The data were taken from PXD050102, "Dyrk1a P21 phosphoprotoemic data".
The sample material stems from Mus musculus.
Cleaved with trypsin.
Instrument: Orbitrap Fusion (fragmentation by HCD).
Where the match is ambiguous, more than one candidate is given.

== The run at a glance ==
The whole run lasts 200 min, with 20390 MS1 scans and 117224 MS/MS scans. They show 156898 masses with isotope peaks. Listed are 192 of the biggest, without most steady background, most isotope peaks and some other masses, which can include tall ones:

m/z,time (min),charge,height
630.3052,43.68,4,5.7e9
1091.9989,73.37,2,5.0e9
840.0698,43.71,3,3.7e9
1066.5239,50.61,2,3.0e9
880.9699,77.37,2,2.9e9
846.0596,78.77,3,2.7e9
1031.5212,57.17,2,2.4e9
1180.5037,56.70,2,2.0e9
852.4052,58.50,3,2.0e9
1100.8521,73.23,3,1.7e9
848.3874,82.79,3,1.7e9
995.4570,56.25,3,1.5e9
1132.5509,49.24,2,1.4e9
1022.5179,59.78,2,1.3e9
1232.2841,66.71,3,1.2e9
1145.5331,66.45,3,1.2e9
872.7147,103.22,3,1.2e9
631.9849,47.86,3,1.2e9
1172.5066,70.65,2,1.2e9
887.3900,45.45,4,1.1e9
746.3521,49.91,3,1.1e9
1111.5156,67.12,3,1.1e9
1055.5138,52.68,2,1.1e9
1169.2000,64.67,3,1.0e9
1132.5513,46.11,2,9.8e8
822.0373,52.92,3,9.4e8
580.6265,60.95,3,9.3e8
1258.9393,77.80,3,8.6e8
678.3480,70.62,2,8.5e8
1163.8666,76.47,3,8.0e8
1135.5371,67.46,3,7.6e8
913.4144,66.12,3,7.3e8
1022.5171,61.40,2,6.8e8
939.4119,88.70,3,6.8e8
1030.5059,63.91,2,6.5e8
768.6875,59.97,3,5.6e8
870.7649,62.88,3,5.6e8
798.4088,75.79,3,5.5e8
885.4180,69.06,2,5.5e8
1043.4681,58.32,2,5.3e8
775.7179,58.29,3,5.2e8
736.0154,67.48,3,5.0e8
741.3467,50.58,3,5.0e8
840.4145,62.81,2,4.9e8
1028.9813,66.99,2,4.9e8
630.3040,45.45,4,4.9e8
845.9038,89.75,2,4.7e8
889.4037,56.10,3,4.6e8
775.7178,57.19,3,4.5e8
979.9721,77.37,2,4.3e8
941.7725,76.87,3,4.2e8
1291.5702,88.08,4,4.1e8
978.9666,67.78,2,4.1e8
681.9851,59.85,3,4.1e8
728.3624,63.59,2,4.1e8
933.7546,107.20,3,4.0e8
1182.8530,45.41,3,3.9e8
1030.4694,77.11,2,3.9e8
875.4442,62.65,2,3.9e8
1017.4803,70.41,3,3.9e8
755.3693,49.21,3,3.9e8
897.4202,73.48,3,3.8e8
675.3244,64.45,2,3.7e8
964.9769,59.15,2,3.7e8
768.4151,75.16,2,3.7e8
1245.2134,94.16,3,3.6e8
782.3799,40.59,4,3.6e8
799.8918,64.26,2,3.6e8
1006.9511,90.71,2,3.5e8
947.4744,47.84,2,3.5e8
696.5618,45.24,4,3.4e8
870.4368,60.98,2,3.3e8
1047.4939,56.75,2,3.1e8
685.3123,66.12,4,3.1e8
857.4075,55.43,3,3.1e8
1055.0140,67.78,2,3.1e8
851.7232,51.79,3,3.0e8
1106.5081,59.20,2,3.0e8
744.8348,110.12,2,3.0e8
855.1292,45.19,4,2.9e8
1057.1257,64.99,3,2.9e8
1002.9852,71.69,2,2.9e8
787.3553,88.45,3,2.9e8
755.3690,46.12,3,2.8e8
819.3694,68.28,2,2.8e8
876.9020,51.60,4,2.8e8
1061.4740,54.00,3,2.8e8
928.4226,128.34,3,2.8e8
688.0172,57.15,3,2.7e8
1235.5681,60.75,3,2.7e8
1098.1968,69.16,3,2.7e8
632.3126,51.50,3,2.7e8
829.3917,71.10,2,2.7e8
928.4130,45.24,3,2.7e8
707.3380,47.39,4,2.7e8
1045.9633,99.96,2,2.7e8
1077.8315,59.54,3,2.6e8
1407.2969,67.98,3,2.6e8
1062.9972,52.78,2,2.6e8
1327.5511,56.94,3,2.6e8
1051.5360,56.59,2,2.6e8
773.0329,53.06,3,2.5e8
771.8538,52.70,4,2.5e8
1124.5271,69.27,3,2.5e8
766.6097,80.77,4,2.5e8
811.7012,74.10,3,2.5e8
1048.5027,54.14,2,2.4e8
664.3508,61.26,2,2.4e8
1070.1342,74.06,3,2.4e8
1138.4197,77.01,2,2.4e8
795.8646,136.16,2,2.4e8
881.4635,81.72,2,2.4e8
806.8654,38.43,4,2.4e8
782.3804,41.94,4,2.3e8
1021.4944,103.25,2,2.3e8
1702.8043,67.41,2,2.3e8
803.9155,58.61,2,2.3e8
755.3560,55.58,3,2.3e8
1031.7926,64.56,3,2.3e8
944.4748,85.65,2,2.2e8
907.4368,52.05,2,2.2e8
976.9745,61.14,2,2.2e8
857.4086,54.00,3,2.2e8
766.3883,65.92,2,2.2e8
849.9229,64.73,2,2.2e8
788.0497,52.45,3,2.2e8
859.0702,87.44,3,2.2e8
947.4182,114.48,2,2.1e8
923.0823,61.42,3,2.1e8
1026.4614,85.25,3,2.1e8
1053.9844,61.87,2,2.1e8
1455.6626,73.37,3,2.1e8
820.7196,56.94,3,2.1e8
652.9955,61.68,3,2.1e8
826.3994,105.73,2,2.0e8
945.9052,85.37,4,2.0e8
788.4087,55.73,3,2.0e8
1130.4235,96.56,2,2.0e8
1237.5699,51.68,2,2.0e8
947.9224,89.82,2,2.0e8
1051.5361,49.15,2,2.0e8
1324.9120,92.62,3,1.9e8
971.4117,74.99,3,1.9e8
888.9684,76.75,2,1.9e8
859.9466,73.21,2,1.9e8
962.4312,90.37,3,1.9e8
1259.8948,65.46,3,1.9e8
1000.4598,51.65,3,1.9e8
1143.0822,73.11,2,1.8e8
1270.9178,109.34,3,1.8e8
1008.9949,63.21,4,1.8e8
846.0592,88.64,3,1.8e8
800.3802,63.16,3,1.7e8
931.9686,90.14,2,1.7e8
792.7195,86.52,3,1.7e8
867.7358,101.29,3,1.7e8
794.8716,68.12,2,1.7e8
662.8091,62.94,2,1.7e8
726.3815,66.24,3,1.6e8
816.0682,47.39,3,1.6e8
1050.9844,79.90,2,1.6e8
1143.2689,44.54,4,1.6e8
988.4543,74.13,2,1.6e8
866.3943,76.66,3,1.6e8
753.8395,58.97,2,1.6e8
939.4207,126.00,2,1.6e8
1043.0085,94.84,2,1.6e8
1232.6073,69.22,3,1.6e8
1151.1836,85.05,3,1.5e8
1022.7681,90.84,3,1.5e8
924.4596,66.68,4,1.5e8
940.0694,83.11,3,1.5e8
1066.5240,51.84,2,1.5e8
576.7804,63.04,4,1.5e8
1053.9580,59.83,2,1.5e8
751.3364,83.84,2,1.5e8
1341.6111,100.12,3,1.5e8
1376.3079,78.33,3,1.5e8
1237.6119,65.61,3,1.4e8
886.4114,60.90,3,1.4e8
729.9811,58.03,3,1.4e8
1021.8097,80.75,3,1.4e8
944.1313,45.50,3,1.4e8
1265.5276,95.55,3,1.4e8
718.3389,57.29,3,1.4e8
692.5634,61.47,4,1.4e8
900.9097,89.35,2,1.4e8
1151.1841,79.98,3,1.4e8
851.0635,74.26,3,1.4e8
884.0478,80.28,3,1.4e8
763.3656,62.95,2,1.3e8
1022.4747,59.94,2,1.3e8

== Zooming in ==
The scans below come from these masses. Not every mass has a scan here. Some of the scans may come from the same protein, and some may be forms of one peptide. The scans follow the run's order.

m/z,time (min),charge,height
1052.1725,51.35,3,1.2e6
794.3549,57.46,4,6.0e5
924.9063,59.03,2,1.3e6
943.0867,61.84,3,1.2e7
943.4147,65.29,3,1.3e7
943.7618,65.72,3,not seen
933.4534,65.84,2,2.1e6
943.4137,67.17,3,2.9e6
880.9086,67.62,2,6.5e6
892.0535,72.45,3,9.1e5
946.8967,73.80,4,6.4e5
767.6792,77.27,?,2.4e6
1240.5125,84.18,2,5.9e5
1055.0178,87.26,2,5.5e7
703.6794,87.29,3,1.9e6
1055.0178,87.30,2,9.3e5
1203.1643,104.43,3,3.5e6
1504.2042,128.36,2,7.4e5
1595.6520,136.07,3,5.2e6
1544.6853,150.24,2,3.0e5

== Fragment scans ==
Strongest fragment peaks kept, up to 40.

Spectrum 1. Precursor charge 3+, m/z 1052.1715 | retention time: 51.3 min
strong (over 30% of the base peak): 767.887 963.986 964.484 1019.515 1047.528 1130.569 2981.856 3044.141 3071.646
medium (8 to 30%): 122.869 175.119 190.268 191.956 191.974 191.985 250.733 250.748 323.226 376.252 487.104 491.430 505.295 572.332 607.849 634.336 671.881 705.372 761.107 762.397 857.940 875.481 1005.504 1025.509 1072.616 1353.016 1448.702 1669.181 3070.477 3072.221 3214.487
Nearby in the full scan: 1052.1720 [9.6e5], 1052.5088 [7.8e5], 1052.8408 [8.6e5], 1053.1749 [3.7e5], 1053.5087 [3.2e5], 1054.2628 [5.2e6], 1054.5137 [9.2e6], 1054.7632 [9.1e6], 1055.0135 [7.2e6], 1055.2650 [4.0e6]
Fragment assignments: y1 +R 175.119, b7(2+) 572.332, b8(2+) +A 607.849, b9(2+) +Q 671.881, b15-NH3(2+) 963.986, parent-H3PO4(3+) 1019.515, b15-NH3(2+) iso1 964.484
Shortlist:
1) [TMTpro]-GSRYYVLAQGGMQVEPY[Phospho]YPRS[Phospho]LR - 25%
2) [TMTpro]-GSRYYVLAQGGMQVEPYY[Phospho]PRS[Phospho]LR - 20%
3) [TMTpro]-GSRYYVLAQGGMQVEPY[Phospho]Y[Phospho]PRSLR - 5%
Protein: Matrix metallopeptidase 28 (epilysin) (Mmp28, Q8CGV8), if the peptide is right

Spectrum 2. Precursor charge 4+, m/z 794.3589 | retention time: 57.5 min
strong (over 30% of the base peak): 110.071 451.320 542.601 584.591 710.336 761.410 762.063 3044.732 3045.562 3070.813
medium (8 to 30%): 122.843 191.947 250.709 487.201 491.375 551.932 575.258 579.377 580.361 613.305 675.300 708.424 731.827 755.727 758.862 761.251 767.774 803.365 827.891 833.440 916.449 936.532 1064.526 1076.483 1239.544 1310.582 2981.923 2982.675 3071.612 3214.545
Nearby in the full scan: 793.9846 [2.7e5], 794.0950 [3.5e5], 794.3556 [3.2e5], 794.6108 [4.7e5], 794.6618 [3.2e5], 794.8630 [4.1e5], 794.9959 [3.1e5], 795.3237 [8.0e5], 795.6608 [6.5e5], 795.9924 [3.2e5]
Fragment assignments: y6 675.300, y7 +Q 803.365, y8 +L 916.449, y9 +C[Carbamidomethyl] 1076.483, y10 +Y 1239.544, y11 +A 1310.582, b12(3+) 584.591, b10-H3PO4(2+) 710.336, b11-H3PO4(2+) 758.862, H immonium 110.071
Shortlist:
1) [TMTpro]-ET[Phospho]ETQDRGSEPHLAYC[Carbamidomethyl]LQQEGDRA - 65%
2) [TMTpro]-ETET[Phospho]QDRGSEPHLAYC[Carbamidomethyl]LQQEGDRA - 10%
3) [TMTpro]-ETETQDRGS[Phospho]EPHLAYC[Carbamidomethyl]LQQEGDRA - 10%
Protein: Sphingomyelin phosphodiesterase 2 (Smpd2, O70572)

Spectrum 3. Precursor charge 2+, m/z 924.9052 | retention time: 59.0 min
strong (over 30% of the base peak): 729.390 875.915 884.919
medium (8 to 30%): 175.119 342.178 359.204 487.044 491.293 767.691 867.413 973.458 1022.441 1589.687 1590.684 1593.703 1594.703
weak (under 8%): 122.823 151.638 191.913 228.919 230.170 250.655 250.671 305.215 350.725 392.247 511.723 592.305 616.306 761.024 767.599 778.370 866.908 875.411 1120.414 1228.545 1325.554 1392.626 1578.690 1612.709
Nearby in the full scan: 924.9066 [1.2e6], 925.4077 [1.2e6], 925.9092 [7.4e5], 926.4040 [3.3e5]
Fragment assignments: y1 +R 175.119, y3 +PS 359.204, y5 +QE 616.306, y6 +L 729.390, y8 +ED 973.458, b1 +[TMTpro]-S 392.247, b7 1120.414, y3-NH3 342.178, y11-H3PO4 1228.545, b3-H3PO4 592.305, b5-H3PO4 778.370, b7-H3PO4 1022.441, b10-H3PO4 1392.626, parent-H3PO4(2+) 875.915, whole tag 305.215
Shortlist:
1) [TMTpro]-SMS[Phospho]ADEDLQEPSR - 99%
Protein: Negative elongation factor E (Nelfe, P19426)

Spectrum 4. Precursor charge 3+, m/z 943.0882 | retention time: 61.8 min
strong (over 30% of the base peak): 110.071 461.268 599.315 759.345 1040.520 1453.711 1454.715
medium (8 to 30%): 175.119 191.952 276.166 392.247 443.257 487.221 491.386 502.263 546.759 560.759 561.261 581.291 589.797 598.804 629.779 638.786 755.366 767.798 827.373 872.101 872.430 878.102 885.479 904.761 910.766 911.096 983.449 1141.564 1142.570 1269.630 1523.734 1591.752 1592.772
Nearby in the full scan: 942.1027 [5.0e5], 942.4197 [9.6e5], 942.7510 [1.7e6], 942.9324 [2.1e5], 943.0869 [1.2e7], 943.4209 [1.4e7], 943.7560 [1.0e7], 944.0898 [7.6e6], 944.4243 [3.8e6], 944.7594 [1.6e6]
Fragment assignments: y1 +R 175.119, y2 +T 276.166, y4 +PE 502.263, y5 +P 599.315, y6 +C[Carbamidomethyl] 759.345, y7 +L 872.430, y9 +PA 1040.520, y10 +T 1141.564, y11 +Q 1269.630, y13 +PS 1453.711, b1 +[TMTpro]-S 392.247, b4 +S[Phospho]PV 755.366, b6 +NN 983.449, b7(2+) +H 560.759, b2-H3PO4 461.268, b6-H3PO4 885.479, b9-H3PO4(2+) 638.786, H immonium 110.071, b7(2+) iso1 561.261, y10 iso1 1142.570, y13 iso1 1454.715
Shortlist:
1) [TMTpro]-SS[Phospho]PVNNHSS[Phospho]PSQTPALC[Carbamidomethyl]PPETR - 80%
2) [TMTpro]-SS[Phospho]PVNNHS[Phospho]SPSQTPALC[Carbamidomethyl]PPETR - 15%
Protein: Centrosomal protein of 170 kDa (Cep170, Q6A065)

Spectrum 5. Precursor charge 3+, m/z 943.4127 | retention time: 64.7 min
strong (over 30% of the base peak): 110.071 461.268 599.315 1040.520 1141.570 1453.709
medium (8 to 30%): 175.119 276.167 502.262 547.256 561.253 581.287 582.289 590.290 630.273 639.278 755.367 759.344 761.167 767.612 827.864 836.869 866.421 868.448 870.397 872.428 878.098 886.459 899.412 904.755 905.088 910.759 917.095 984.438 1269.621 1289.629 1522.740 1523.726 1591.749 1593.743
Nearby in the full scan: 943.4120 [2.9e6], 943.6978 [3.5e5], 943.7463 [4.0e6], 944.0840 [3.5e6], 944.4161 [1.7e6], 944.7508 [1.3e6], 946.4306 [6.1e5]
Fragment assignments: y1 +R 175.119, y2 +T 276.167, y4 +PE 502.262, y5 +P 599.315, y6 +C[Carbamidomethyl] 759.344, y7 +L 872.428, y9 +PA 1040.520, y10 +T 1141.570, y11 +Q 1269.621, y13 +PS 1453.709, b4 755.367, b5 +N[Deamidated] 870.397, b6 +N 984.438, b7(2+) +H 561.253, y5-NH3 582.289, y14-H2O 1522.740, y14-NH3 1523.726, b2-H3PO4 461.268, b6-H3PO4 886.459, b9-H3PO4(2+) 639.278, parent-H3PO4(3+) 910.759, H immonium 110.071
Shortlist:
1) [TMTpro]-SS[Phospho]PVN[Deamidated]NHS[Phospho]SPSQTPALC[Carbamidomethyl]PPETR - 75%
2) [TMTpro]-SS[Phospho]PVNN[Deamidated]HS[Phospho]SPSQTPALC[Carbamidomethyl]PPETR - 15%
Protein: Centrosomal protein of 170 kDa (Cep170, Q6A065)

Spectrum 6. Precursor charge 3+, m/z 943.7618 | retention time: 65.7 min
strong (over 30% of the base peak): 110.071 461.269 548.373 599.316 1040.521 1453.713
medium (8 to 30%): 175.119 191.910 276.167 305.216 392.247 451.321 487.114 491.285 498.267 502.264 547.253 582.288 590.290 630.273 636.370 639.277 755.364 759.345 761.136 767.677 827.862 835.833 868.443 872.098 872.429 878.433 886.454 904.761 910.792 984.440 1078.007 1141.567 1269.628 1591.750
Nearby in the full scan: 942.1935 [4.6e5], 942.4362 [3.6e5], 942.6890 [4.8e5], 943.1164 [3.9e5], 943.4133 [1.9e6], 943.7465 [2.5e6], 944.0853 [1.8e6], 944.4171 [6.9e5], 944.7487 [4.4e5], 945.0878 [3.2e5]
Fragment assignments: y1 +R 175.119, y2 +T 276.167, y4 +PE 502.264, y5 +P 599.316, y6 +C[Carbamidomethyl] 759.345, y7 +L 872.429, y9 +PA 1040.521, y10 +T 1141.567, y11 +Q 1269.628, y13 +PS 1453.713, b1 +[TMTpro]-S 392.247, b4 +S[Phospho]PV 755.364, b6 +NN[Deamidated] 984.440, y5-NH3 582.288, b2-H3PO4 461.269, b6-H3PO4 886.454, b9-H3PO4(2+) 639.277, b12-NH3(2+) 835.833, H immonium 110.071, whole tag 305.216
Shortlist:
1) [TMTpro]-SS[Phospho]PVNN[Deamidated]HS[Phospho]SPSQTPALC[Carbamidomethyl]PPETR at M+1 - 65%
2) [TMTpro]-SS[Phospho]PVN[Deamidated]NHS[Phospho]SPSQTPALC[Carbamidomethyl]PPETR at M+1 - 20%
Protein: Centrosomal protein of 170 kDa (Cep170, Q6A065)

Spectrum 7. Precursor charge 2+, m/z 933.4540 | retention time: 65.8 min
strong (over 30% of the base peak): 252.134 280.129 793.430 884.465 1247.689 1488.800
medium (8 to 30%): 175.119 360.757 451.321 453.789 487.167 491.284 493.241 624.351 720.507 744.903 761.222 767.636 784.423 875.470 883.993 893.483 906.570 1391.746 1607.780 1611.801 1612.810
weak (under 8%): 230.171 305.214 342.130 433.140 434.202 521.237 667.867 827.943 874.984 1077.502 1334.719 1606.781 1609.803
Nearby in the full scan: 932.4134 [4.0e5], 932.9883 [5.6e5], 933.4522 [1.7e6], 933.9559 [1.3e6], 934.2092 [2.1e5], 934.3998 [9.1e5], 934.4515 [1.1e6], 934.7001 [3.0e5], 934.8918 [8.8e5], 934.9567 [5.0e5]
Fragment assignments: y1 +R 175.119, y3 +K[TMTpro]L 720.507, y5 +AD 906.570, y8 +PED 1247.689, y8(2+) 624.351, y9 +S 1334.719, y9(2+) 667.867, y10 +G 1391.746, y11 +P 1488.800, y11(2+) 744.903, y12(2+) +P 793.430, y12-H2O(2+) 784.423, y13-H3PO4(2+) 827.943, b3-H3PO4 280.129, b5-H3PO4 434.202, b6-H3PO4 521.237, parent-H3PO4(2+) 884.465, internal-PPG 252.134, internal-PED 342.130, whole tag 305.214
Shortlist:
1) [Acetyl]-AS[Phospho]PPGSPEDADK[TMTpro]LR - 99%
Protein: RNA binding protein fox-1 homolog 1 (Rbfox1, A0AAQ4VMW2)

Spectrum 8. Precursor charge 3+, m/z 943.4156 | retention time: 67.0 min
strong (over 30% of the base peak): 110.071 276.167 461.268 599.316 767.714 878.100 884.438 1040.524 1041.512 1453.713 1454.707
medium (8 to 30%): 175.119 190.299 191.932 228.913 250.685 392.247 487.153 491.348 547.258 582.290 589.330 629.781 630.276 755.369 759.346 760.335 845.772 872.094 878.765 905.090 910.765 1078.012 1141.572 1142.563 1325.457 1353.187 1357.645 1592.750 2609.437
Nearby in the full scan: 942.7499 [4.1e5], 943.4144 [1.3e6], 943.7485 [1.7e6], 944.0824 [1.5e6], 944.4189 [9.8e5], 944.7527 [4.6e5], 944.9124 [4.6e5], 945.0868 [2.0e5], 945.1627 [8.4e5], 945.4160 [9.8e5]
Fragment assignments: y1 +R 175.119, y2 +T 276.167, y5 +PPE 599.316, y6 +C[Carbamidomethyl] 759.346, y9 +PAL 1040.524, y10 +T 1141.572, y13 +PSQ 1453.713, b1 +[TMTpro]-S 392.247, b4 +S[Phospho]PV 755.369, y5-NH3 582.290, b2-H3PO4 461.268, H immonium 110.071, y13 iso1 1454.707
Shortlist:
1) [TMTpro]-SS[Phospho]PVNNHSS[Phospho]PSQTPALC[Carbamidomethyl]PPETR at M+1 - 70%
2) [TMTpro]-SS[Phospho]PVNNHS[Phospho]SPSQTPALC[Carbamidomethyl]PPETR at M+1 - 15%
Protein: Centrosomal protein of 170 kDa (Cep170, Q6A065)

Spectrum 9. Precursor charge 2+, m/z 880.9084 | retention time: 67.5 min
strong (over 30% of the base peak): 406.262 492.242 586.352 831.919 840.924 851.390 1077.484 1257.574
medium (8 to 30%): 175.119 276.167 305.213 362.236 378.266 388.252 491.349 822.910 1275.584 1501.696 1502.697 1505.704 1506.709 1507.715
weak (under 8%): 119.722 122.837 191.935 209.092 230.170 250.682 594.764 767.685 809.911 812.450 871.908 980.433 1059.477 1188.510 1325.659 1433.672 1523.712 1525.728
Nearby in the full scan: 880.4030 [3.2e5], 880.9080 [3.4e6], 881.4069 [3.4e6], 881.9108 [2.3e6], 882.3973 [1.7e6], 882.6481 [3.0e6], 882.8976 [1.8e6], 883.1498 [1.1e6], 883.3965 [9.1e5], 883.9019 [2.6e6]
Fragment assignments: y1 +R 175.119, y2 +T 276.167, y4 +SE 492.242, y7 +PFD 851.390, y8 +E 980.433, y9 +P 1077.484, b1 +[TMTpro]-T 406.262, y9-H2O 1059.477, y11-H3PO4 1257.574, b3-H3PO4 586.352, b5-H3PO4 812.450, a1 378.266, parent-H3PO4(2+) 831.919, parent-H2O(2+) 871.908, whole tag 305.213
Shortlist:
1) [TMTpro]-TPT[Phospho]PEPFDSETR - 98%
Protein: Nuclear receptor-binding protein 2 (Nrbp2, Q91V36)

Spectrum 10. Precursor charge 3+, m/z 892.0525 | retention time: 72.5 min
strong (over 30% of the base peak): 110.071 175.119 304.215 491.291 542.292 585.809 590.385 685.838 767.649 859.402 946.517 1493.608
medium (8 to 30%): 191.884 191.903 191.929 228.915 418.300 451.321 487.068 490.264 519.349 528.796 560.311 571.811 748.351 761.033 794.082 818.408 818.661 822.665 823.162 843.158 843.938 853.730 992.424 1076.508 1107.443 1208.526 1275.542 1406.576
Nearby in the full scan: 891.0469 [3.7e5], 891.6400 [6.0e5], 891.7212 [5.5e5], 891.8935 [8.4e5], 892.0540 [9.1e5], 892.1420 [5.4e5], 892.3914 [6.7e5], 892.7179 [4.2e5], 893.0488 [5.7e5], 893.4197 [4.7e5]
Fragment assignments: y1 +R 175.119, y4 +SID 490.264, y6 +EE 748.351, y8 +ED 992.424, y9 +D 1107.443, b1 +[TMTpro]-L 418.300, b2 +T 519.349, b3 +A 590.385, b7 946.517, b8(2+) +H 542.292, b9(2+) +S 585.809, y11-H3PO4 1275.542, y12-H3PO4 1406.576, y13-H3PO4 1493.608, b11-H3PO4(2+) 685.838, parent-H3PO4(3+) 859.402, H immonium 110.071
Shortlist:
1) [TMTpro]-LTAPSGDHSMS[Phospho]VDEDEESIDR - 99%
Protein: DNA-dependent protein kinase catalytic subunit (Prkdc, P97313)

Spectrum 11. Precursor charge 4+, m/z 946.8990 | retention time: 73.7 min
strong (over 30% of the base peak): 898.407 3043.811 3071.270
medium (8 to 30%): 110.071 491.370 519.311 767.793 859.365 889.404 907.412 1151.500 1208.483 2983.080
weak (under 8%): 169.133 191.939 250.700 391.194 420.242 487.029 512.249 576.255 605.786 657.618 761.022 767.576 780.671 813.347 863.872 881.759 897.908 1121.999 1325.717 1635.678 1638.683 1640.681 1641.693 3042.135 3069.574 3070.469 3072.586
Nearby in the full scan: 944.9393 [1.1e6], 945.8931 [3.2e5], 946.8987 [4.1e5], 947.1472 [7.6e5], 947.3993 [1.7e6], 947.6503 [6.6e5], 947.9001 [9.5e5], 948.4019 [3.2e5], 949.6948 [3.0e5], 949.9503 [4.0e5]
Fragment assignments: y5 512.249, y10 1151.500, y10(2+) 576.255, b1 +[TMTpro]-D 420.242, b2 +V 519.311, b8-H3PO4(2+) 605.786, b12-H3PO4(2+) 863.872, H immonium 110.071
Shortlist:
1) [TMTpro]-DVPC[Carbamidomethyl]NNHS[Phospho]PT[Phospho]THPEAGDGSPVPSYEYHGDAL - 20%
2) [TMTpro]-DVPC[Carbamidomethyl]NNHS[Phospho]PTT[Phospho]HPEAGDGSPVPSYEYHGDAL - 20%
3) [TMTpro]-DVPC[Carbamidomethyl]NNHS[Phospho]PTTHPEAGDGS[Phospho]PVPSYEYHGDAL - 15%
Protein: Anoctamin-1 (Ano1, Q8BHY3), if the peptide is right

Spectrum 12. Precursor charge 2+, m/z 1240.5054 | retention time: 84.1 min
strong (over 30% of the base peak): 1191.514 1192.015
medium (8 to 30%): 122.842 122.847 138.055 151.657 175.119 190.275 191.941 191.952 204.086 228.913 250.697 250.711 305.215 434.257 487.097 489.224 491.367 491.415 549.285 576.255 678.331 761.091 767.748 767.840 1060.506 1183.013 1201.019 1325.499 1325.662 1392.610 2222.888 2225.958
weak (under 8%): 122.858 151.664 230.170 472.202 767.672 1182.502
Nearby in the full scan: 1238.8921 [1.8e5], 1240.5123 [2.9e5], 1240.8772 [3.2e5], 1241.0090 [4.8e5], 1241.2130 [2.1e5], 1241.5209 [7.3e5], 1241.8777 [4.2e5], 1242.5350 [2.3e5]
Fragment assignments: y1 +R 175.119, y4 +PC[Carbamidomethyl]G 489.224, y5 +S 576.255, y9 1060.506, b1 +[TMTpro]-E 434.257, b2 +D 549.285, b3 +E 678.331, y4-NH3 472.202, parent-H3PO4(2+) 1191.514, whole tag 305.215, parent-H3PO4(2+) iso1 1192.015
Shortlist:
1) [TMTpro]-EDES[Phospho]EDESDILEESPC[Carbamidomethyl]GR - 60%
2) [TMTpro]-EDESEDES[Phospho]DILEESPC[Carbamidomethyl]GR - 30%
Protein: Nuclear receptor-binding protein 2 (Nrbp2, Q91V36)

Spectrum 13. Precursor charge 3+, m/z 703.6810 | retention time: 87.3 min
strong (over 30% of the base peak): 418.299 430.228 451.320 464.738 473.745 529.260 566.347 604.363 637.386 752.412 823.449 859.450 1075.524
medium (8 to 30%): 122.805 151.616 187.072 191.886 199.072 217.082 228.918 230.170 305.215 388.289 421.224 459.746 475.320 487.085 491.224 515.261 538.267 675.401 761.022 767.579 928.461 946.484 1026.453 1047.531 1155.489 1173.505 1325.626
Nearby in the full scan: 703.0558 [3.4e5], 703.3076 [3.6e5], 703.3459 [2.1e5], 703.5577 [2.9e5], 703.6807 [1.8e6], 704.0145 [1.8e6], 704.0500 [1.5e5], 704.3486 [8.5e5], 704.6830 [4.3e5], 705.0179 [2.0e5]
Fragment assignments: y1 +K[TMTpro] 451.320, y2 +D 566.347, y3 +A 637.386, y4 +D 752.412, y5 +A 823.449, b1 +[TMTpro]-L 418.299, b2 +G 475.320, b3 +E 604.363, b4 +A 675.401, b8 1173.505, b6-H3PO4 859.450, b7-H3PO4 946.484, b7-H2O 1026.453, b8-H3PO4 1075.524, b8-H2O 1155.489, internal-GE 187.072, internal-SE-H2O 199.072, internal-SE 217.082, whole tag 305.215
Shortlist:
1) [TMTpro]-LGEAS[Phospho]DSELADADK[TMTpro] - 99%
Protein: Centrosomal protein of 170 kDa (Cep170, Q6A065)

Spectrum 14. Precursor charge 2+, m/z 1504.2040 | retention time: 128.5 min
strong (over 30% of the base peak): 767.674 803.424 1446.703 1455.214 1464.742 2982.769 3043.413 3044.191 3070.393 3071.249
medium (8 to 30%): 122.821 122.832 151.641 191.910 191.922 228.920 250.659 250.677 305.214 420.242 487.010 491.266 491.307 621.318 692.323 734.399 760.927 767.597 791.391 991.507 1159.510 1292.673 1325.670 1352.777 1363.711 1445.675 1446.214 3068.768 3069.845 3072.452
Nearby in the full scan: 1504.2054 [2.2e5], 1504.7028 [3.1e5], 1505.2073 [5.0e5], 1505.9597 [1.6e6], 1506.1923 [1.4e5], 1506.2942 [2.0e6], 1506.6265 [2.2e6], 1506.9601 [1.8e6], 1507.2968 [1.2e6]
Fragment assignments: y6 692.323, y7 +V 791.391, y9 +SL 991.507, y12 +STI 1292.673, y13 +A 1363.711, b1 +[TMTpro]-D 420.242, b3 +NS 621.318, b4 +I 734.399, b5-H3PO4 803.424, b11-H3PO4 1445.675, parent-H3PO4(2+) 1455.214, whole tag 305.214
Shortlist:
1) [TMTpro]-DNSIS[Phospho]PESDVDTASTISLVTGETER - 85%
Protein: Centrosomal protein of 170 kDa (Cep170, Q6A065)

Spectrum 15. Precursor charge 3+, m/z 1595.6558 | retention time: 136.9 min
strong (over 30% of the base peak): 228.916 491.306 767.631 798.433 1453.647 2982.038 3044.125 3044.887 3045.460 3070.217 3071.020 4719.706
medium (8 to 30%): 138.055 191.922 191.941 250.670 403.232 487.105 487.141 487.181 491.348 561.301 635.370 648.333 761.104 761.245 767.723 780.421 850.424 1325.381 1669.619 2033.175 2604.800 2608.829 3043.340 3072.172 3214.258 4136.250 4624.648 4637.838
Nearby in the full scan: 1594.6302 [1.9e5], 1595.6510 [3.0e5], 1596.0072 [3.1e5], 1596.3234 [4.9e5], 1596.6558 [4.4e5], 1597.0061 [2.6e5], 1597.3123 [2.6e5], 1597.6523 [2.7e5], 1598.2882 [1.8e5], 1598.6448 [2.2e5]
Fragment assignments: y3 +EVR 403.232, y5 +GT 561.301, y6 +S 648.333, y8 +TT 850.424, y13 1453.647, b3 +[TMTpro]-TQT 635.370, b4 +Y 798.433, b4-H2O 780.421
Shortlist:
1) [TMTpro]-TQTYPT[Phospho]DWSDDESNNPFSSTDAN[Deamidated]GDSNPFDEDTTSGTEVR - 15%
2) [TMTpro]-TQTYPT[Phospho]DWSDDESNNPFSSTDANGDSNPFDEDTTSGTEVR at M+1 - 15%
Protein: Protein kinase C and casein kinase substrate in neurons protein 2 (Pacsin2, Q9WVE8), if the peptide is right

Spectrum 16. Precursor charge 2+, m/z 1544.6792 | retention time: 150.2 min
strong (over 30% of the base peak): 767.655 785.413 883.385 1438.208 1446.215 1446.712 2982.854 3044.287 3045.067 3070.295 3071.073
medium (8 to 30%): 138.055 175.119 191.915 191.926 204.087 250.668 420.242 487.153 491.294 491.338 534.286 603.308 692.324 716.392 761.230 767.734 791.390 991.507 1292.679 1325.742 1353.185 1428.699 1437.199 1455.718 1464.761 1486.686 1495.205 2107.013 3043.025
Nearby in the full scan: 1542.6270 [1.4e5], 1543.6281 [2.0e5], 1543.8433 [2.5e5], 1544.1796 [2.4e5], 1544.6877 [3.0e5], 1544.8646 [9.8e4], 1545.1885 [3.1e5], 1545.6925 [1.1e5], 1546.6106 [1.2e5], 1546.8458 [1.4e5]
Fragment assignments: y1 +R 175.119, y6 692.324, y7 +V 791.390, y9 +SL 991.507, y12 +STI 1292.679, y14 +TA 1464.761, y20 2107.013, b1 +[TMTpro]-D 420.242, b2 +N 534.286, b3-H3PO4 603.308, b4-H3PO4 716.392, b5-H3PO4 883.385, parent-H3PO4(2+) 1495.205
Shortlist:
1) [TMTpro]-DNS[Phospho]IS[Phospho]PESDVDTASTISLVTGETER at M+1 - 90%
Protein: Centrosomal protein of 170 kDa (Cep170, Q6A065)

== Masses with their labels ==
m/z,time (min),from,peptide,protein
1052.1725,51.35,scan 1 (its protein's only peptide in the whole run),[TMTpro]-GSRYYVLAQGGMQVEPY[Phospho]YPRS[Phospho]LR (only a guess),"Mmp28, if the peptide is right (rests on one peptide)"
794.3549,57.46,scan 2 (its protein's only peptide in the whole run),[TMTpro]-ET[Phospho]ETQDRGSEPHLAYC[Carbamidomethyl]LQQEGDRA (site uncertain),Smpd2 (rests on one peptide)
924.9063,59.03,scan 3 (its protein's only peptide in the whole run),[TMTpro]-SMS[Phospho]ADEDLQEPSR,Nelfe (rests on one peptide)
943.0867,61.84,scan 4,[TMTpro]-SS[Phospho]PVNNHSS[Phospho]PSQTPALC[Carbamidomethyl]PPETR (site uncertain),Cep170
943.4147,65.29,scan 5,[TMTpro]-SS[Phospho]PVN[Deamidated]NHS[Phospho]SPSQTPALC[Carbamidomethyl]PPETR (uncertain),Cep170
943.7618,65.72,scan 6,[TMTpro]-SS[Phospho]PVNN[Deamidated]HS[Phospho]SPSQTPALC[Carbamidomethyl]PPETR at M+1 (uncertain),Cep170
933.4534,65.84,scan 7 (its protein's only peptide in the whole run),[Acetyl]-AS[Phospho]PPGSPEDADK[TMTpro]LR,Rbfox1 (rests on one peptide)
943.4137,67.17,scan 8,[TMTpro]-SS[Phospho]PVNNHSS[Phospho]PSQTPALC[Carbamidomethyl]PPETR at M+1 (site uncertain),Cep170
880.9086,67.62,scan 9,[TMTpro]-TPT[Phospho]PEPFDSETR,Nrbp2
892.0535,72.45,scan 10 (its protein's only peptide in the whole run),[TMTpro]-LTAPSGDHSMS[Phospho]VDEDEESIDR,Prkdc (rests on one peptide)
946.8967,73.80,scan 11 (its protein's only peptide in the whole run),[TMTpro]-DVPC[Carbamidomethyl]NNHS[Phospho]PT[Phospho]THPEAGDGSPVPSYEYHGDAL (only a guess),"Ano1, if the peptide is right (rests on one peptide)"
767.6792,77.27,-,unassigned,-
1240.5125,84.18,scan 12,[TMTpro]-EDES[Phospho]EDESDILEESPC[Carbamidomethyl]GR (site uncertain),Nrbp2
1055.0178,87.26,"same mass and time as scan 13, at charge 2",[TMTpro]-LGEAS[Phospho]DSELADADK[TMTpro],Cep170
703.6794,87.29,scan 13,[TMTpro]-LGEAS[Phospho]DSELADADK[TMTpro],Cep170
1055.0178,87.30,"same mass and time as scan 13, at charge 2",[TMTpro]-LGEAS[Phospho]DSELADADK[TMTpro],Cep170
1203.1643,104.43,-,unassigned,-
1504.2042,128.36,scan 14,[TMTpro]-DNSIS[Phospho]PESDVDTASTISLVTGETER,Cep170
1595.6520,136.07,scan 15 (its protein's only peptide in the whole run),[TMTpro]-TQTYPT[Phospho]DWSDDESNNPFSSTDAN[Deamidated]GDSNPFDEDTTSGTEVR (only a guess),"Pacsin2, if the peptide is right (rests on one peptide)"
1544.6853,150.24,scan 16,[TMTpro]-DNS[Phospho]IS[Phospho]PESDVDTASTISLVTGETER at M+1,Cep170

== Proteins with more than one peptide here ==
- Scans 4, 5, 6, 8, 13, 14 and 16: 3 peptides of Centrosomal protein of 170 kDa (Cep170, Q6A065). These scans cover residues 918-942, 1098-1111 and 1521-1542 of its 1588 residues.
- Scans 9 and 12: 2 peptides of Nuclear receptor-binding protein 2 (Nrbp2, Q91V36). These scans cover residues 17-34 and 407-418 of its 499 residues.